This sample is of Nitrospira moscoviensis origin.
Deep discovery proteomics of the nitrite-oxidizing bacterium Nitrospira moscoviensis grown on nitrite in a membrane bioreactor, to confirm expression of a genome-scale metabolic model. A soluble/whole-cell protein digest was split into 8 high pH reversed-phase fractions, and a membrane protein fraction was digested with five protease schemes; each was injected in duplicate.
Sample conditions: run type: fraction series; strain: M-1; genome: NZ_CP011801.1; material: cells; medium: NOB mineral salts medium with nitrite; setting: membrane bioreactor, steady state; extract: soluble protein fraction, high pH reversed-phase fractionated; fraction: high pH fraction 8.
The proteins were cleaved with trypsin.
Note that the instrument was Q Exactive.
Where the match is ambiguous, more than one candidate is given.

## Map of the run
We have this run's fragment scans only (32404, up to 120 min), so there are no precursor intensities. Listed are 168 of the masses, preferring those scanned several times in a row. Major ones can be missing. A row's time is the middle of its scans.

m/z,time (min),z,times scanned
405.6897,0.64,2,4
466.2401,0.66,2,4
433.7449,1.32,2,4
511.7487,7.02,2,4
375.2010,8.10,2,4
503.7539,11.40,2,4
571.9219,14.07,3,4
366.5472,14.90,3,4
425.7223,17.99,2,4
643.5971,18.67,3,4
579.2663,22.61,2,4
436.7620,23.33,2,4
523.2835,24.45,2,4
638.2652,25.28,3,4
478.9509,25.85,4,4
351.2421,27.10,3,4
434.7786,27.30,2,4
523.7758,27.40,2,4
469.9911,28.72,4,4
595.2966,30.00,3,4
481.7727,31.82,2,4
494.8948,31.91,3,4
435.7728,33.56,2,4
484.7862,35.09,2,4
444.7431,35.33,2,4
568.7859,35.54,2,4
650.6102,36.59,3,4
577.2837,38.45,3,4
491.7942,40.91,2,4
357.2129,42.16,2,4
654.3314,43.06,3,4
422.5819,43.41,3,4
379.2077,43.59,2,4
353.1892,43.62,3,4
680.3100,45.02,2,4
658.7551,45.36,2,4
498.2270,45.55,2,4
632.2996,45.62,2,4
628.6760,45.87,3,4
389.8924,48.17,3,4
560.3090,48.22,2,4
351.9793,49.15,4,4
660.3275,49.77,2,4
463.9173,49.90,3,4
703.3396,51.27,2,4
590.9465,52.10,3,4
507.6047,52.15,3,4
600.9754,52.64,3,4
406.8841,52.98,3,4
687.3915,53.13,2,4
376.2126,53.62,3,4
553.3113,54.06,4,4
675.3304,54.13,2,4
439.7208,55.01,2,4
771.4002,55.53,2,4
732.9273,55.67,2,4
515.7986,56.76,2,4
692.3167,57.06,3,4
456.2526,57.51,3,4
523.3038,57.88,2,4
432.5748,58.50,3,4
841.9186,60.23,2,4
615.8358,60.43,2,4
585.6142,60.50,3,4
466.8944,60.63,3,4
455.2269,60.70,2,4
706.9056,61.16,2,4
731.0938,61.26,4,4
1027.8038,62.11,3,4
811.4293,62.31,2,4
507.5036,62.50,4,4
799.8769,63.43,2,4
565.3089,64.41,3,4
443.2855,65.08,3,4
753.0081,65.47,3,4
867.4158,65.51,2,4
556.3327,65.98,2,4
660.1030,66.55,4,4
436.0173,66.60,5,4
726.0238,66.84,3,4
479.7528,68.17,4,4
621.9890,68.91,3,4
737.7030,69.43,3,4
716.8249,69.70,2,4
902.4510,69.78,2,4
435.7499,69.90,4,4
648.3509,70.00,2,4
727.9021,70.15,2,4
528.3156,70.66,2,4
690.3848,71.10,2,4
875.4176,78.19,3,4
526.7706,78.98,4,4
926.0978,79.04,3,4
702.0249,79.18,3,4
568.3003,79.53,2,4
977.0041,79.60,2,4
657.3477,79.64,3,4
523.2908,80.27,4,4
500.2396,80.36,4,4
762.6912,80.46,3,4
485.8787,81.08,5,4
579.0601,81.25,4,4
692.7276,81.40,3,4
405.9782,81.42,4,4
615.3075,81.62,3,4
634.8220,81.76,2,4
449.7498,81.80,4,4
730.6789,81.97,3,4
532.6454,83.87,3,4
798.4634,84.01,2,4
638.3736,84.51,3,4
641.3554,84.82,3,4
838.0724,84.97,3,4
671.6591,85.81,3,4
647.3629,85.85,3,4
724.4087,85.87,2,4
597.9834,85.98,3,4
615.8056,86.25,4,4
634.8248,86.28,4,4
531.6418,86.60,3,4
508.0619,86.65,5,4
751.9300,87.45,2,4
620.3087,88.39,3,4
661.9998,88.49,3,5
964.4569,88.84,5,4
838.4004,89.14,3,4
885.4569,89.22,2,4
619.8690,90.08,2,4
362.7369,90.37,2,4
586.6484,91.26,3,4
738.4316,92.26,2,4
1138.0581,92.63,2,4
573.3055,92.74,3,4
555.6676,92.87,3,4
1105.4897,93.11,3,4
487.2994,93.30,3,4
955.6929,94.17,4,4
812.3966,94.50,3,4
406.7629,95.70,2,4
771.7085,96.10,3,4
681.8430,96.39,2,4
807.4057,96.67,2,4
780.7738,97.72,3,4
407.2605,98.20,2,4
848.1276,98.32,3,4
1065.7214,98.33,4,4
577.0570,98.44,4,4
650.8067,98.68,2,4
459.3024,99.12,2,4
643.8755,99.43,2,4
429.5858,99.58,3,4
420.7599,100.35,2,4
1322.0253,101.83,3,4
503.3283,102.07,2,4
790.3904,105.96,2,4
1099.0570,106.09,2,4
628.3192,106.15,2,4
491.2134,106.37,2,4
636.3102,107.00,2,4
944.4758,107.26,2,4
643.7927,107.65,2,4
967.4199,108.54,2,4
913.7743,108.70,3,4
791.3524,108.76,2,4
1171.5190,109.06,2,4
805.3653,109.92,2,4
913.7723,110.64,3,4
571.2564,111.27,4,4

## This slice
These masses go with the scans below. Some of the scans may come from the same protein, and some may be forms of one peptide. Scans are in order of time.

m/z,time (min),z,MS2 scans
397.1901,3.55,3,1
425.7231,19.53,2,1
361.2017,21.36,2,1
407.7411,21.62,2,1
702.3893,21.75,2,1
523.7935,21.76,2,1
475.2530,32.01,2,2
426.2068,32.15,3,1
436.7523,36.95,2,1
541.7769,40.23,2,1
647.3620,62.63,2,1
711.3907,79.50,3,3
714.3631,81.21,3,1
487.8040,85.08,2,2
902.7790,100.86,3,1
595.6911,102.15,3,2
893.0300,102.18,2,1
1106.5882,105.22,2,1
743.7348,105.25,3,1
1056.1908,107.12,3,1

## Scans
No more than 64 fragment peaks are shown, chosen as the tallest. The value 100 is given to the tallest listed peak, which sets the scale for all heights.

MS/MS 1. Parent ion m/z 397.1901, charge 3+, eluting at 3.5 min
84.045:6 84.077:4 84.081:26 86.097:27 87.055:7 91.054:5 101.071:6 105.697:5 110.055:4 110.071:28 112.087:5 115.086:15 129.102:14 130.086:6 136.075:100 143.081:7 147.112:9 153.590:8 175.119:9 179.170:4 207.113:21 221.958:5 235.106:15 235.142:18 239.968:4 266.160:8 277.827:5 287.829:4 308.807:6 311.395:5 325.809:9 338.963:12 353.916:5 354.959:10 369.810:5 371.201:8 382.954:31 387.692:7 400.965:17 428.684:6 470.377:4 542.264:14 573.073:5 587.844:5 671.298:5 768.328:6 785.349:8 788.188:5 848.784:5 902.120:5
Possible identities:
- VYAANEGNSHK [0.99]
Protein: Fructose-1,6-bisphosphatase class 1 (fbp, A0A0K2GFZ5)
Peaks accounted for: 136.075 Imm-Y, 110.071 Imm-H, 84.081 Imm-K-NH3, 235.142 a2, 542.264 y5, 129.102 y1-H2O, 147.112 y1, 371.201 y3, 785.349 y7, 266.160 y2-H2O, 87.055 Imm-N, 768.328 y7-NH3, 130.086 y1-NH3, 84.045 Imm-E-H2O

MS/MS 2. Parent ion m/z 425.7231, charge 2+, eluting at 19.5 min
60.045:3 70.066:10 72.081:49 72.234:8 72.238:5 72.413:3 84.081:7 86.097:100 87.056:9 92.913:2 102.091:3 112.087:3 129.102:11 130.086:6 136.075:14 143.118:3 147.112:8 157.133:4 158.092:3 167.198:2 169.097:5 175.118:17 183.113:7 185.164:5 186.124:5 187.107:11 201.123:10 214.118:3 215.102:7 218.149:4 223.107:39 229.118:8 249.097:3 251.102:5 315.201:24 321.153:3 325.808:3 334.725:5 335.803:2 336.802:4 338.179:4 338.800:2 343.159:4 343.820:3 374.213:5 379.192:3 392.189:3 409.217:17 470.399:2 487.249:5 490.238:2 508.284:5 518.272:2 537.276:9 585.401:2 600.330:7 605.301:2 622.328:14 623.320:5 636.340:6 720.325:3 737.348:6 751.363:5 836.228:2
Possible identities:
- LDNVAYR [0.99]
Protein: Small ribosomal subunit protein uS4 (rpsD, A0A0K2G9P3)
Peaks accounted for: 86.097 Imm-L/I, 72.081 Imm-V, 175.118 y1, 409.217 y3, 622.328 y5, 136.075 Imm-Y, 201.123 a2, 87.056 Imm-N, 229.118 b2, 737.348 y6, 508.284 y4, 186.124 internal-NV-CO, 338.179 y2, 343.159 b3, 321.153 y2-NH3, 214.118 internal-NV, 112.087 Imm-R-NH3, 158.092 y1-NH3, 720.325 y6-NH3, 392.189 y3-NH3, 605.301 y5-NH3

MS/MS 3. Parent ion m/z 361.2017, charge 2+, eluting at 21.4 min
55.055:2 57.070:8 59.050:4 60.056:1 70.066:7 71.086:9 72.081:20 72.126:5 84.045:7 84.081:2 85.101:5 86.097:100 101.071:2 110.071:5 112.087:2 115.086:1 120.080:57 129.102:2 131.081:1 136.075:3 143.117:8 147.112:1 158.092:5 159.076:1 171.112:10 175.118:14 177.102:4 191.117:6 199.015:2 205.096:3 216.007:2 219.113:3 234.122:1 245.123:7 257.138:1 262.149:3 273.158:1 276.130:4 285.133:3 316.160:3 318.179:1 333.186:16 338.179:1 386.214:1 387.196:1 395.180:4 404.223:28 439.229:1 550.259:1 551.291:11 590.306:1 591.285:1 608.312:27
Possible identities:
- LGFAASR [0.99]
Protein: Small ribosomal subunit protein uS4 (rpsD, A0A0K2G9P3)
Peaks accounted for: 86.097 Imm-L/I, 120.080 Imm-F, 404.223 y4, 608.312 y6, 333.186 y3, 175.118 y1, 551.291 y5, 171.112 b2, 143.117 a2, 245.123 y2-NH3, 191.117 internal-FA-CO, 158.092 y1-NH3, 276.130 internal-GFA, 177.102 internal-GF-CO, 219.113 internal-FA, 262.149 y2, 316.160 y3-NH3, 205.096 internal-GF, 112.087 Imm-R-NH3, 159.076 internal-AS, 387.196 y4-NH3, 318.179 b3, 131.081 internal-AS-CO, 590.306 y6-H2O, 591.285 y6-NH3, 386.214 y4-H2O

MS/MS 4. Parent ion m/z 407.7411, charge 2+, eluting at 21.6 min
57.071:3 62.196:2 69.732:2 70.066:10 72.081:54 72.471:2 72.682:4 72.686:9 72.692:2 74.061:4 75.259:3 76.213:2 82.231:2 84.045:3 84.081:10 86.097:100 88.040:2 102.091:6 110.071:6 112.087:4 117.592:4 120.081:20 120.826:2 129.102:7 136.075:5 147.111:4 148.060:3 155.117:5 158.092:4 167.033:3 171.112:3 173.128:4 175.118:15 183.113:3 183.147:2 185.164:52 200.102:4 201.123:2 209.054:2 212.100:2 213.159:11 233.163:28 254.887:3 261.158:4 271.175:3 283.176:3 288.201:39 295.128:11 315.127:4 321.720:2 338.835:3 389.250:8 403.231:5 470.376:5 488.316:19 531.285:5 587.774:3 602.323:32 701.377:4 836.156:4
Possible identities:
- LVAQDLR [0.99]
Protein: Fructose-1,6-bisphosphatase class 1 (fbp, A0A0K2GFZ5)
Peaks accounted for: 86.097 Imm-L/I, 72.081 Imm-V, 185.164 a2, 288.201 y2, 602.323 y5, 175.118 y1, 213.159 b2, 403.231 y3, 531.285 y4, 158.092 y1-NH3, 315.127 internal-AQD, 200.102 internal-AQ, 112.087 Imm-R-NH3, 271.175 y2-NH3, 84.045 Imm-Q-NH3, 171.112 internal-VA, 88.040 Imm-D

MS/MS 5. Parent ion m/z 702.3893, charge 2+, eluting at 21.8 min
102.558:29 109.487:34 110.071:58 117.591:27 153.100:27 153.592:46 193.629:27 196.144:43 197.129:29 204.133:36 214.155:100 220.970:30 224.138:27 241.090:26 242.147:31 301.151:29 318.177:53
Possible identities:
- QIVSHGHLTLNGK [0.90]
Protein: Small ribosomal subunit protein uS4 (rpsD, A0A0K2G9P3)
Peaks accounted for: 214.155 a2, 110.071 Imm-H, 318.177 y3, 204.133 y2, 242.147 b2, 301.151 y3-NH3, 224.138 b2-H2O

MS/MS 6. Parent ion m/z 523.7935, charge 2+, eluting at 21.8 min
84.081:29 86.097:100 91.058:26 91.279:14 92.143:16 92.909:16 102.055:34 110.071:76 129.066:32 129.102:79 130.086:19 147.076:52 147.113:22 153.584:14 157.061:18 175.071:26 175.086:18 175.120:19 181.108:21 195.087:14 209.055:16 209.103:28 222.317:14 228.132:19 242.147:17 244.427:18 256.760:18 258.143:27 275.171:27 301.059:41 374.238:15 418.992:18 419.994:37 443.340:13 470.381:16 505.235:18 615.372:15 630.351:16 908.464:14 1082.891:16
Possible identities:
- SSSGIQIVQK [0.99]
Protein: site-specific DNA-methyltransferase (adenine-specific) (NITMOv2_1889, A0A0K2GBR2)
Peaks accounted for: 86.097 Imm-L/I, 129.102 y1-H2O, 147.076 a2, 84.081 Imm-K-NH3, 275.171 y2, 258.143 y2-NH3, 175.071 b2, 147.113 y1, 130.086 y1-NH3, 157.061 b2-H2O, 374.238 y3, 615.372 y5

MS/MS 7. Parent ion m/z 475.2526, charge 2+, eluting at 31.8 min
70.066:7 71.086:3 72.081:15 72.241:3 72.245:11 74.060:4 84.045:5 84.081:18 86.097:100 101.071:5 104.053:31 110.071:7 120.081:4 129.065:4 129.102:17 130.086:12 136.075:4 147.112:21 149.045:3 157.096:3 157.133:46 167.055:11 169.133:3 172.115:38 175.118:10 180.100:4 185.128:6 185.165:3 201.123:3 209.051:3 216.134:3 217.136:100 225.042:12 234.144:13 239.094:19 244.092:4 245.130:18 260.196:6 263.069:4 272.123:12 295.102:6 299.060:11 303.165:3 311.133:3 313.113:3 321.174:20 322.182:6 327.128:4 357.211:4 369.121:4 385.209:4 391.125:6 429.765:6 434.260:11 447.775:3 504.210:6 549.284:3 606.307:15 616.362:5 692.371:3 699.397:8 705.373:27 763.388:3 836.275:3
Possible identities:
- MIVGDISSK [0.99]
Protein: Zinc metalloprotease (ecfE, A0A0K2GA62)
Peaks accounted for: 86.097 Imm-L/I, 217.136 a2, 104.053 Imm-M, 705.373 y7, 147.112 y1, 321.174 y3, 84.081 Imm-K-NH3, 245.130 b2, 129.102 y1-H2O, 606.307 y6, 72.081 Imm-V, 234.144 y2, 272.123 internal-VGD, 130.086 y1-NH3, 434.260 y4, 385.209 internal-IVGD, 201.123 internal-IS, 303.165 y3-H2O, 157.096 internal-VG, 549.284 y5, 216.134 y2-H2O

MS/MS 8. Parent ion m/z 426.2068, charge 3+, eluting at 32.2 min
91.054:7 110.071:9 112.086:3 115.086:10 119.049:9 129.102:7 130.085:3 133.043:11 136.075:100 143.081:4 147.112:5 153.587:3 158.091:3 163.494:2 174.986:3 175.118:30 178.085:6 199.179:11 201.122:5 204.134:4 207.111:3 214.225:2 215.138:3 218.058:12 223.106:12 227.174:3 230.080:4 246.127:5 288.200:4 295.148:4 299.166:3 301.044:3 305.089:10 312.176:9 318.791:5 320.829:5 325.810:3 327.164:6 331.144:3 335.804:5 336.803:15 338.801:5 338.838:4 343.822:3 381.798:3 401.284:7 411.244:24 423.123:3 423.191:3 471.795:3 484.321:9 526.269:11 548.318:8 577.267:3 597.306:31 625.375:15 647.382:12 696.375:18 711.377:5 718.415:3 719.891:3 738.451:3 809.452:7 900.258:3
Possible identities:
- YSGC[Carbamidomethyl]LVADVHR [0.99]
Protein: Fructose-1,6-bisphosphatase class 1 (fbp, A0A0K2GFZ5)
Peaks accounted for: 136.075 Imm-Y, 597.306 y5, 175.118 y1, 411.244 y3, 696.375 y6, 223.106 a2, 218.058 internal-GC[Carbamidomethyl], 133.043 Imm-C(cam), 526.269 y4, 305.089 internal-SGC[Carbamidomethyl], 110.071 Imm-H, 312.176 y2, 809.452 y7, 295.148 y2-NH3, 331.144 internal-GC[Carbamidomethyl]L, 158.091 y1-NH3, 112.086 Imm-R-NH3

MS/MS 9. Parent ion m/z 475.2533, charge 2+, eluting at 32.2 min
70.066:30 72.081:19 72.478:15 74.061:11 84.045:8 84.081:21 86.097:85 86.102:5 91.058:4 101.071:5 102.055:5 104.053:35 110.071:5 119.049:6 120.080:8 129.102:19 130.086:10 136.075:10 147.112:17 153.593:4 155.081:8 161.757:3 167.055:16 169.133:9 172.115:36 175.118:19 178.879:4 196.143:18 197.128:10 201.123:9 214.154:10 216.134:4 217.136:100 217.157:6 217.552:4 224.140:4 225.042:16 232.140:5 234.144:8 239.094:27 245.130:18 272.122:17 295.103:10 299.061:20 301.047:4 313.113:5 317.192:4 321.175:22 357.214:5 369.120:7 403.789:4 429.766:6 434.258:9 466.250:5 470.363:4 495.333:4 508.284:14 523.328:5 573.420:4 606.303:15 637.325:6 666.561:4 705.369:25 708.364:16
The same precursor as scan 7 and at about the same time. The peaks in common include scan 7's b2, y1, y2, y3, y4, y6 and y7.
Possible identities:
- MIVGDISSK [0.99]
Protein: Zinc metalloprotease (ecfE, A0A0K2GA62)
Peaks accounted for: 217.136 a2, 86.097 Imm-L/I, 104.053 Imm-M, 705.369 y7, 321.175 y3, 84.081 Imm-K-NH3, 72.081 Imm-V, 129.102 y1-H2O, 245.130 b2, 147.112 y1, 272.122 internal-VGD, 606.303 y6, 130.086 y1-NH3, 434.258 y4, 201.123 internal-IS, 234.144 y2, 466.250 precursor-H2O++, 216.134 y2-H2O

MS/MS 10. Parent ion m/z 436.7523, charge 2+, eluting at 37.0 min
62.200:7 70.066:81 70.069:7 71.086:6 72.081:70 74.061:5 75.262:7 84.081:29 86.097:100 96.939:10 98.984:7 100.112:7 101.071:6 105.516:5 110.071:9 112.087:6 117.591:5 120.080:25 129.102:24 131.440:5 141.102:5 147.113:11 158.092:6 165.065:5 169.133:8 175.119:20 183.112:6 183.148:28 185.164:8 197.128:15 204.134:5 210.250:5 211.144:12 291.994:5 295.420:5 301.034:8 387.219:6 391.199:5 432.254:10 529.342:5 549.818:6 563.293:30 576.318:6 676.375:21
Possible identities:
- VPLMIGSR [0.99]
Protein: Fructose-1,6-bisphosphatase class 1 (fbp, A0A0K2GFZ5)
Peaks accounted for: 86.097 Imm-L/I, 70.066 Imm-P, 72.081 Imm-V, 563.293 y5, 183.148 internal-PL-CO, 676.375 y6, 175.119 y1, 197.128 b2, 211.144 internal-PL, 432.254 y4, 169.133 a2, 158.092 y1-NH3, 387.219 y7++, 112.087 Imm-R-NH3

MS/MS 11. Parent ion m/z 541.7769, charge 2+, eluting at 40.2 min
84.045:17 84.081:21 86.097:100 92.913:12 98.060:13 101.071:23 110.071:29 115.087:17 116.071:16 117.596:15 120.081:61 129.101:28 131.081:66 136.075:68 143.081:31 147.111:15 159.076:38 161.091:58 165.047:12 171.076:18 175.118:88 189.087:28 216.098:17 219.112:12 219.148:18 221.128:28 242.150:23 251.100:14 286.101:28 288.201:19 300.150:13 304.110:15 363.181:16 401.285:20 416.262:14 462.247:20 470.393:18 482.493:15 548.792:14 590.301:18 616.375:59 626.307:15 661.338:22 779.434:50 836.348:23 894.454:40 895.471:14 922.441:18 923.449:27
Possible identities:
- TSDYSLQLR [0.99]
Protein: Small ribosomal subunit protein uS4 (rpsD, A0A0K2G9P3)
Peaks accounted for: 86.097 Imm-L/I, 175.118 y1, 136.075 Imm-Y, 616.375 y5, 161.091 a2, 779.434 y6, 894.454 y7, 286.101 b3-H2O, 189.087 b2, 242.150 internal-LQ, 101.071 Imm-Q, 288.201 y2, 171.076 b2-H2O, 84.045 Imm-Q-NH3, 304.110 b3, 251.100 internal-YS, 416.262 y3
Probably mixed in: SAGGFAQVMGR (2+), giving 159.076 b2, 216.098 b3, 363.181 y3, 462.247 y4, 590.301 y5, 661.338 y6

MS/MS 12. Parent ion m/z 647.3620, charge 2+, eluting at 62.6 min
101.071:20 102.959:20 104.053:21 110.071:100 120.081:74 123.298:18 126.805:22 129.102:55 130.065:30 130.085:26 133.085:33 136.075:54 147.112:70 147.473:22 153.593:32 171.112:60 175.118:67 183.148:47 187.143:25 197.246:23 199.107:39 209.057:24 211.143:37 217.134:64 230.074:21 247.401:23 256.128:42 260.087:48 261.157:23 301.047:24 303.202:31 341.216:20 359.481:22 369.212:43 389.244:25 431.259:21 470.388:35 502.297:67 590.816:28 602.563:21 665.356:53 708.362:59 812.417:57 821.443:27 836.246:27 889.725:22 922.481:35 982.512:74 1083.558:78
Possible identities:
- LPTGLFYAQGVK [0.99]
Protein: site-specific DNA-methyltransferase (adenine-specific) (NITMOv2_1889, A0A0K2GBR2)
Peaks accounted for: 120.081 Imm-F, 147.112 y1, 502.297 y5, 812.417 y7, 129.102 y1-H2O, 136.075 Imm-Y, 665.356 y6, 183.148 a2, 369.212 b4, 256.128 internal-PTG, 211.143 b2, 303.202 y3, 590.816 y11++, 130.085 y1-NH3, 431.259 y4, 101.071 Imm-Q, 341.216 a4

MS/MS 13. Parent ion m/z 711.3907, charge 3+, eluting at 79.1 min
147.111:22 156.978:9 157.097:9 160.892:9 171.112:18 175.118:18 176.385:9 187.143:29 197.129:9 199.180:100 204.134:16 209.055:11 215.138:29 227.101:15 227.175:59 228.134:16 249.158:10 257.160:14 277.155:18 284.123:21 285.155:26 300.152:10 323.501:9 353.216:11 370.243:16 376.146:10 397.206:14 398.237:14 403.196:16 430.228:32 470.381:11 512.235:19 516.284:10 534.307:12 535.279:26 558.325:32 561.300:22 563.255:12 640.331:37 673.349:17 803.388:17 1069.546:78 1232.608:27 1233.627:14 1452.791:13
Possible identities:
- LLIGGGIYLYPGEIDKPEGK [0.90]
Protein: Fructose-1,6-bisphosphatase class 1 (fbp, A0A0K2GFZ5)
Peaks accounted for: 199.180 a2, 1069.546 y10, 227.175 b2, 640.331 internal-PGEIDK, 430.228 y4, 558.325 y5, 1232.608 y11, 285.155 internal-IGGG, 535.279 y10++, 147.111 y1, 284.123 internal-PGE, 512.235 internal-PGEID, 277.155 internal-IY, 171.112 internal-IG, 673.349 y6, 228.134 internal-IGG, 204.134 y2, 227.101 internal-PE, 397.206 internal-PGEI, 249.158 internal-IY-CO, 300.152 internal-GEI

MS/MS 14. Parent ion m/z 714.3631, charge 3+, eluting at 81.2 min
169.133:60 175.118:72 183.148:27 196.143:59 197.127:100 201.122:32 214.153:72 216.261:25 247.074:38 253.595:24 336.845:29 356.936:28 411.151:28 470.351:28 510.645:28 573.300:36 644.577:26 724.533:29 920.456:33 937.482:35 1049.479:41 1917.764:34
Possible identities: no reliable match

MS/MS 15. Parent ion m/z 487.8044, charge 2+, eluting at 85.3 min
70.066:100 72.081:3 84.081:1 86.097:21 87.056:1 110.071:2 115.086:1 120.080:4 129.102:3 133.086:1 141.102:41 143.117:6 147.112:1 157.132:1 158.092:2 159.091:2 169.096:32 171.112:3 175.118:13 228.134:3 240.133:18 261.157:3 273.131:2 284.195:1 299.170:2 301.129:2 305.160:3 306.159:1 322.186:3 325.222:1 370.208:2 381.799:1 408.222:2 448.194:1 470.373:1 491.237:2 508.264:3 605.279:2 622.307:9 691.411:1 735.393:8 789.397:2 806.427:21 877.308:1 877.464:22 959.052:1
Possible identities:
- GLLGLIFNK [0.90]
Protein: site-specific DNA-methyltransferase (adenine-specific) (NITMOv2_1889, A0A0K2GBR2)
Peaks accounted for: 86.097 Imm-L/I, 143.117 a2, 120.080 Imm-F, 171.112 b2, 129.102 y1-H2O, 261.157 y2, 408.222 y3, 147.112 y1, 84.081 Imm-K-NH3, 284.195 b3, 691.411 y6, 87.056 Imm-N

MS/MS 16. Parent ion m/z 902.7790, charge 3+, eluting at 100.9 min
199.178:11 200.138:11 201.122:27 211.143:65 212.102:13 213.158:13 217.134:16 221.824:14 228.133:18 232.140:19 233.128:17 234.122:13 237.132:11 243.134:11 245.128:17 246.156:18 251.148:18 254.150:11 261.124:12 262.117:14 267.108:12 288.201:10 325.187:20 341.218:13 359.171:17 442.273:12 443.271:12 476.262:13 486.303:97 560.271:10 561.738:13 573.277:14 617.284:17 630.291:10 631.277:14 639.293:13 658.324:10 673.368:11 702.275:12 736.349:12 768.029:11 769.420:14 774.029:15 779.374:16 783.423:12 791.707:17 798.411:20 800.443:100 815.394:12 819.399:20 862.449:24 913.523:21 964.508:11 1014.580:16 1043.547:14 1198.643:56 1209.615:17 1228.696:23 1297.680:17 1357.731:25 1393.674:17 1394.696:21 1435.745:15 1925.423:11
Possible identities: not identified

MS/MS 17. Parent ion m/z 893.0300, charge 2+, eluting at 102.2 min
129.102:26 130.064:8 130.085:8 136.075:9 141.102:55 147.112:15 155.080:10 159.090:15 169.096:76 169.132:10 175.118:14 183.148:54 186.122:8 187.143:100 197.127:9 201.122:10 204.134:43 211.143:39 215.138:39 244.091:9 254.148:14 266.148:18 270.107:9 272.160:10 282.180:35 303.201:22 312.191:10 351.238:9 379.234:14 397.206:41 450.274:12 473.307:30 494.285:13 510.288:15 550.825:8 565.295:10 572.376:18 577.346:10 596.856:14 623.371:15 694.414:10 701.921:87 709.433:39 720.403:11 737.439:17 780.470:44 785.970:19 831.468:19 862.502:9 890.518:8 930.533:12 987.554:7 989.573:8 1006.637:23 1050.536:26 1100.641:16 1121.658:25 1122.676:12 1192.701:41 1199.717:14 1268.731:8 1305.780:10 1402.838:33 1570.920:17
Possible identities:
- TIPAPLADLLAHVGLVGK [0.99]
Protein: Fructose-1,6-bisphosphatase class 1 (fbp, A0A0K2GFZ5)
Peaks accounted for: 187.143 a2, 701.921 y14++, 169.096 internal-PA, 141.102 internal-PA-CO, 183.148 internal-IP-CO, 780.470 y8, 204.134 y2, 397.206 internal-PLAD, 1192.701 y12, 709.433 y7, 215.138 b2, 211.143 internal-IP, 282.180 internal-IPA, 1402.838 y14, 473.307 y5, 129.102 y1-H2O, 1121.658 y11, 1006.637 y10, 303.201 y3, 785.970 y16++, 266.148 internal-PAP, 572.376 y6, 737.439 y15++, 1570.920 y16, 623.371 internal-PLADLL, 147.112 y1, 510.288 internal-PLADL, 379.234 internal-IPAP, 596.856 y12++, 312.191 b3, 1305.780 y13, 565.295 internal-PAPLAD, 197.127 b2-H2O, 186.122 y2-H2O, 130.085 y1-NH3

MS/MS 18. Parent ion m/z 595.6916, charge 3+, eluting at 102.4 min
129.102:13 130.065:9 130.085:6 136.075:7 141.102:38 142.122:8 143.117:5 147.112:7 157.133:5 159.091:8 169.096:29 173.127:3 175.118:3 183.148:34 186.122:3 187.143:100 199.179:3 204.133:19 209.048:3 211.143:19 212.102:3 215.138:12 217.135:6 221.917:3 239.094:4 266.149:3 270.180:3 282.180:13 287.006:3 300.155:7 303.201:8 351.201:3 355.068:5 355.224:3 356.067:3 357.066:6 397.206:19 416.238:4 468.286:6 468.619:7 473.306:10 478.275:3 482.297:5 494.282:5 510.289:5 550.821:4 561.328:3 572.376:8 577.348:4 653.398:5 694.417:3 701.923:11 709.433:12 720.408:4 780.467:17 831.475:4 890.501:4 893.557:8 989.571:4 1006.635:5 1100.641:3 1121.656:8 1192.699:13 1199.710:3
Same neutral mass as scan 17, at another charge and at about the same time. Shared peaks include that scan's y5, y6, y7, y8, y10, y11, y12 and y14++.
Possible identities:
- TIPAPLADLLAHVGLVGK [0.99]
Protein: Fructose-1,6-bisphosphatase class 1 (fbp, A0A0K2GFZ5)
Peaks accounted for: 187.143 a2, 141.102 internal-PA-CO, 183.148 internal-IP-CO, 169.096 internal-PA, 211.143 internal-IP, 204.133 y2, 397.206 internal-PLAD, 780.467 y8, 282.180 internal-IPA, 129.102 y1-H2O, 1192.699 y12, 709.433 y7, 215.138 b2, 701.923 y14++, 473.306 y5, 893.557 y9, 572.376 y6, 303.201 y3, 1121.656 y11, 147.112 y1, 300.155 internal-LAD, 130.085 y1-NH3, 653.398 y13++, 510.289 internal-PLADL, 1006.635 y10, 266.149 internal-PAP, 270.180 internal-VGL, 186.122 y2-H2O, 355.224 y7++, 561.328 y11++

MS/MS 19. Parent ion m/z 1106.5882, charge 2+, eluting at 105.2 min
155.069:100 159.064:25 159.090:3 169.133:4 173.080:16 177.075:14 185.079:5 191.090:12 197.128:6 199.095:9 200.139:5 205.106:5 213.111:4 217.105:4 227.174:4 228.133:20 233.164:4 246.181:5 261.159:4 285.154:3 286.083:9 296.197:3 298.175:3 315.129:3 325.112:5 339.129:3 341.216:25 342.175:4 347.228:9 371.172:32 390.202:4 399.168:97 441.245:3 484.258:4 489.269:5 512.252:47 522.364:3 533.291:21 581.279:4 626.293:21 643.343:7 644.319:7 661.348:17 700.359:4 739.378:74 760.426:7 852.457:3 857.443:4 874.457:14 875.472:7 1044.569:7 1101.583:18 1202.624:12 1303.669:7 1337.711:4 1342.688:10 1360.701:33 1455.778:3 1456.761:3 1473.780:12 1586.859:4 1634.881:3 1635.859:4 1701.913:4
Possible identities:
- C[Pyro-carbamidomethyl]AALLNLLGTTGGINVQGETVK [0.40]
Protein: Fructose-1,6-bisphosphatase class 1 (fbp, A0A0K2GFZ5), if the peptide is right
Peaks accounted for: 399.168 b4, 739.378 b7, 512.252 b5, 1360.701 y14, 371.172 a4, 341.216 internal-LLN, 626.293 b6, 533.291 y5, 228.133 internal-LN, 1101.583 y11, 661.348 y6, 874.457 y8, 1473.780 y15, 1202.624 y12, 1342.688 y14-H2O, 286.083 b3, 347.228 y3, 1303.669 y13, 644.319 y6-NH3, 1044.569 y10, 643.343 y6-H2O, 200.139 internal-LN-CO, 246.181 y2, 227.174 internal-LL, 1586.859 y16, 484.258 a5, 342.175 internal-NVQ, 852.457 b8, 315.129 internal-QGE, 1455.778 y15-H2O, 1456.761 y15-NH3, 285.154 internal-GIN

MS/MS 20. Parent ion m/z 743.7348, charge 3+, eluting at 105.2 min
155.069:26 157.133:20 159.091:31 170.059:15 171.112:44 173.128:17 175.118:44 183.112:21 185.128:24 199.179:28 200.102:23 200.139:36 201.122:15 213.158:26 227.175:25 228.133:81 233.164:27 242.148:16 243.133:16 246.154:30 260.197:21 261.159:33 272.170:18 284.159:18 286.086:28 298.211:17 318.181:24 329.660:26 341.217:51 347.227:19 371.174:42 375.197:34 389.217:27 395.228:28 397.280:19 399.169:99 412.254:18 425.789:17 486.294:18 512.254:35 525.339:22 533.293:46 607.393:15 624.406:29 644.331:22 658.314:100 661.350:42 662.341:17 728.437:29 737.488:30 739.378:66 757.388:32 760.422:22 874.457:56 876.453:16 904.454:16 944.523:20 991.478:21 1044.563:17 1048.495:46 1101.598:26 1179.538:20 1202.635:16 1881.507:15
Possible identities:
- C[Carbamidomethyl]AALLNLLGTTGGINVQGETVK [0.90]
Protein: Fructose-1,6-bisphosphatase class 1 (fbp, A0A0K2GFZ5)
Peaks accounted for: 739.378 b7-NH3, 874.457 y8, 533.293 y5, 661.350 y6, 1101.598 y11, 644.331 y6-NH3, 760.422 y7, 347.227 y3, 1044.563 y10, 1202.635 y12
Probably mixed in: QVALIVLLAQMGSFVPADEAR (3+), giving 175.118 y1, 228.133 b2, 246.154 y2, 375.197 y3, 412.254 b4, 525.339 b5, 624.406 b6, 658.314 y6, 737.488 b7, 904.454 y8, 991.478 y9, 1179.538 y11

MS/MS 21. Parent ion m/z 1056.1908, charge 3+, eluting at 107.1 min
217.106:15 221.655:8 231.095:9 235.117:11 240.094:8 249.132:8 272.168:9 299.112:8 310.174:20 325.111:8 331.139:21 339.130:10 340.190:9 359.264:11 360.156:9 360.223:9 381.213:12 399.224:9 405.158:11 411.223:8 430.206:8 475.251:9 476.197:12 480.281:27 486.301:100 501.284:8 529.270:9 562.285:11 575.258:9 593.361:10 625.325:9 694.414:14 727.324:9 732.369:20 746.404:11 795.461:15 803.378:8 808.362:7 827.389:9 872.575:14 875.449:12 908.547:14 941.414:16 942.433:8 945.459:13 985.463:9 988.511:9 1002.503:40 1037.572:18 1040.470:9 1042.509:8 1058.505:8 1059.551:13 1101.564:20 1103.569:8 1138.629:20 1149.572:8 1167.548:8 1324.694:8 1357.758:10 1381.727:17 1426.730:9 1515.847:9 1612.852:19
Possible identities:
- SDNPLEAVYHGLEATWGWTELTTIGLYK selected as M+2 [0.90]
Protein: Zinc metalloprotease (ecfE, A0A0K2GA62)
Peaks accounted for: 480.281 y4, 310.174 y2, 1138.629 y10, 1037.572 y9, 1381.727 y12, 795.461 y7, 694.414 y6, 908.547 y8, 593.361 y5, 727.324 b7, 411.223 internal-PLEA, 1324.694 y11

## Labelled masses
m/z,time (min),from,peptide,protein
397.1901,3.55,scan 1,VYAANEGNSHK,fbp
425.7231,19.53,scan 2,LDNVAYR,rpsD
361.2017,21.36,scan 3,LGFAASR,rpsD
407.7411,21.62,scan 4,LVAQDLR,fbp
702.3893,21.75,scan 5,QIVSHGHLTLNGK,rpsD
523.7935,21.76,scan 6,SSSGIQIVQK,site-specific DNA-methyltransferase (adenine-specific) (A0A0K2GBR2)
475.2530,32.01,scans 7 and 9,MIVGDISSK,ecfE
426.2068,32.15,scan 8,YSGC[Carbamidomethyl]LVADVHR,fbp
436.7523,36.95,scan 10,VPLMIGSR,fbp
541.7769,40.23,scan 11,TSDYSLQLR,rpsD
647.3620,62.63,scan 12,LPTGLFYAQGVK,site-specific DNA-methyltransferase (adenine-specific) (A0A0K2GBR2)
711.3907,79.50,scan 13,LLIGGGIYLYPGEIDKPEGK,fbp
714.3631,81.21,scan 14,unknown,-
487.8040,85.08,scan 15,GLLGLIFNK,site-specific DNA-methyltransferase (adenine-specific) (A0A0K2GBR2)
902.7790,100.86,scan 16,unknown,-
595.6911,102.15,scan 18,TIPAPLADLLAHVGLVGK,fbp
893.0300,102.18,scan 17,TIPAPLADLLAHVGLVGK,fbp
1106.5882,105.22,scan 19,C[Pyro-carbamidomethyl]AALLNLLGTTGGINVQGETVK (only a guess),"fbp, if the peptide is right"
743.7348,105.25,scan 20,C[Carbamidomethyl]AALLNLLGTTGGINVQGETVK,fbp
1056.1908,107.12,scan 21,SDNPLEAVYHGLEATWGWTELTTIGLYK selected as M+2,ecfE

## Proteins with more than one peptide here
- Scans 1, 4, 8, 10, 13, 17, 18 and 20: 7 peptides of Fructose-1,6-bisphosphatase class 1 (fbp, A0A0K2GFZ5). These scans cover residues 13-59, 197-207, 234-264 and 304-311 of its 325 residues. Scan 19 may belong here too.
- Scans 2, 3, 5 and 11: 4 peptides of Small ribosomal subunit protein uS4 (rpsD, A0A0K2G9P3). These scans cover residues 50-58, 100-113 and 118-130 of its 208 residues.
- Scans 6, 12 and 15: 3 peptides of site-specific DNA-methyltransferase (adenine-specific) (NITMOv2_1889, A0A0K2GBR2). These scans cover residues 2-11, 89-97 and 350-361 of its 501 residues.
- Scans 7, 9 and 21: 2 peptides of Zinc metalloprotease (ecfE, A0A0K2GA62). These scans cover residues 330-366 of its 463 residues.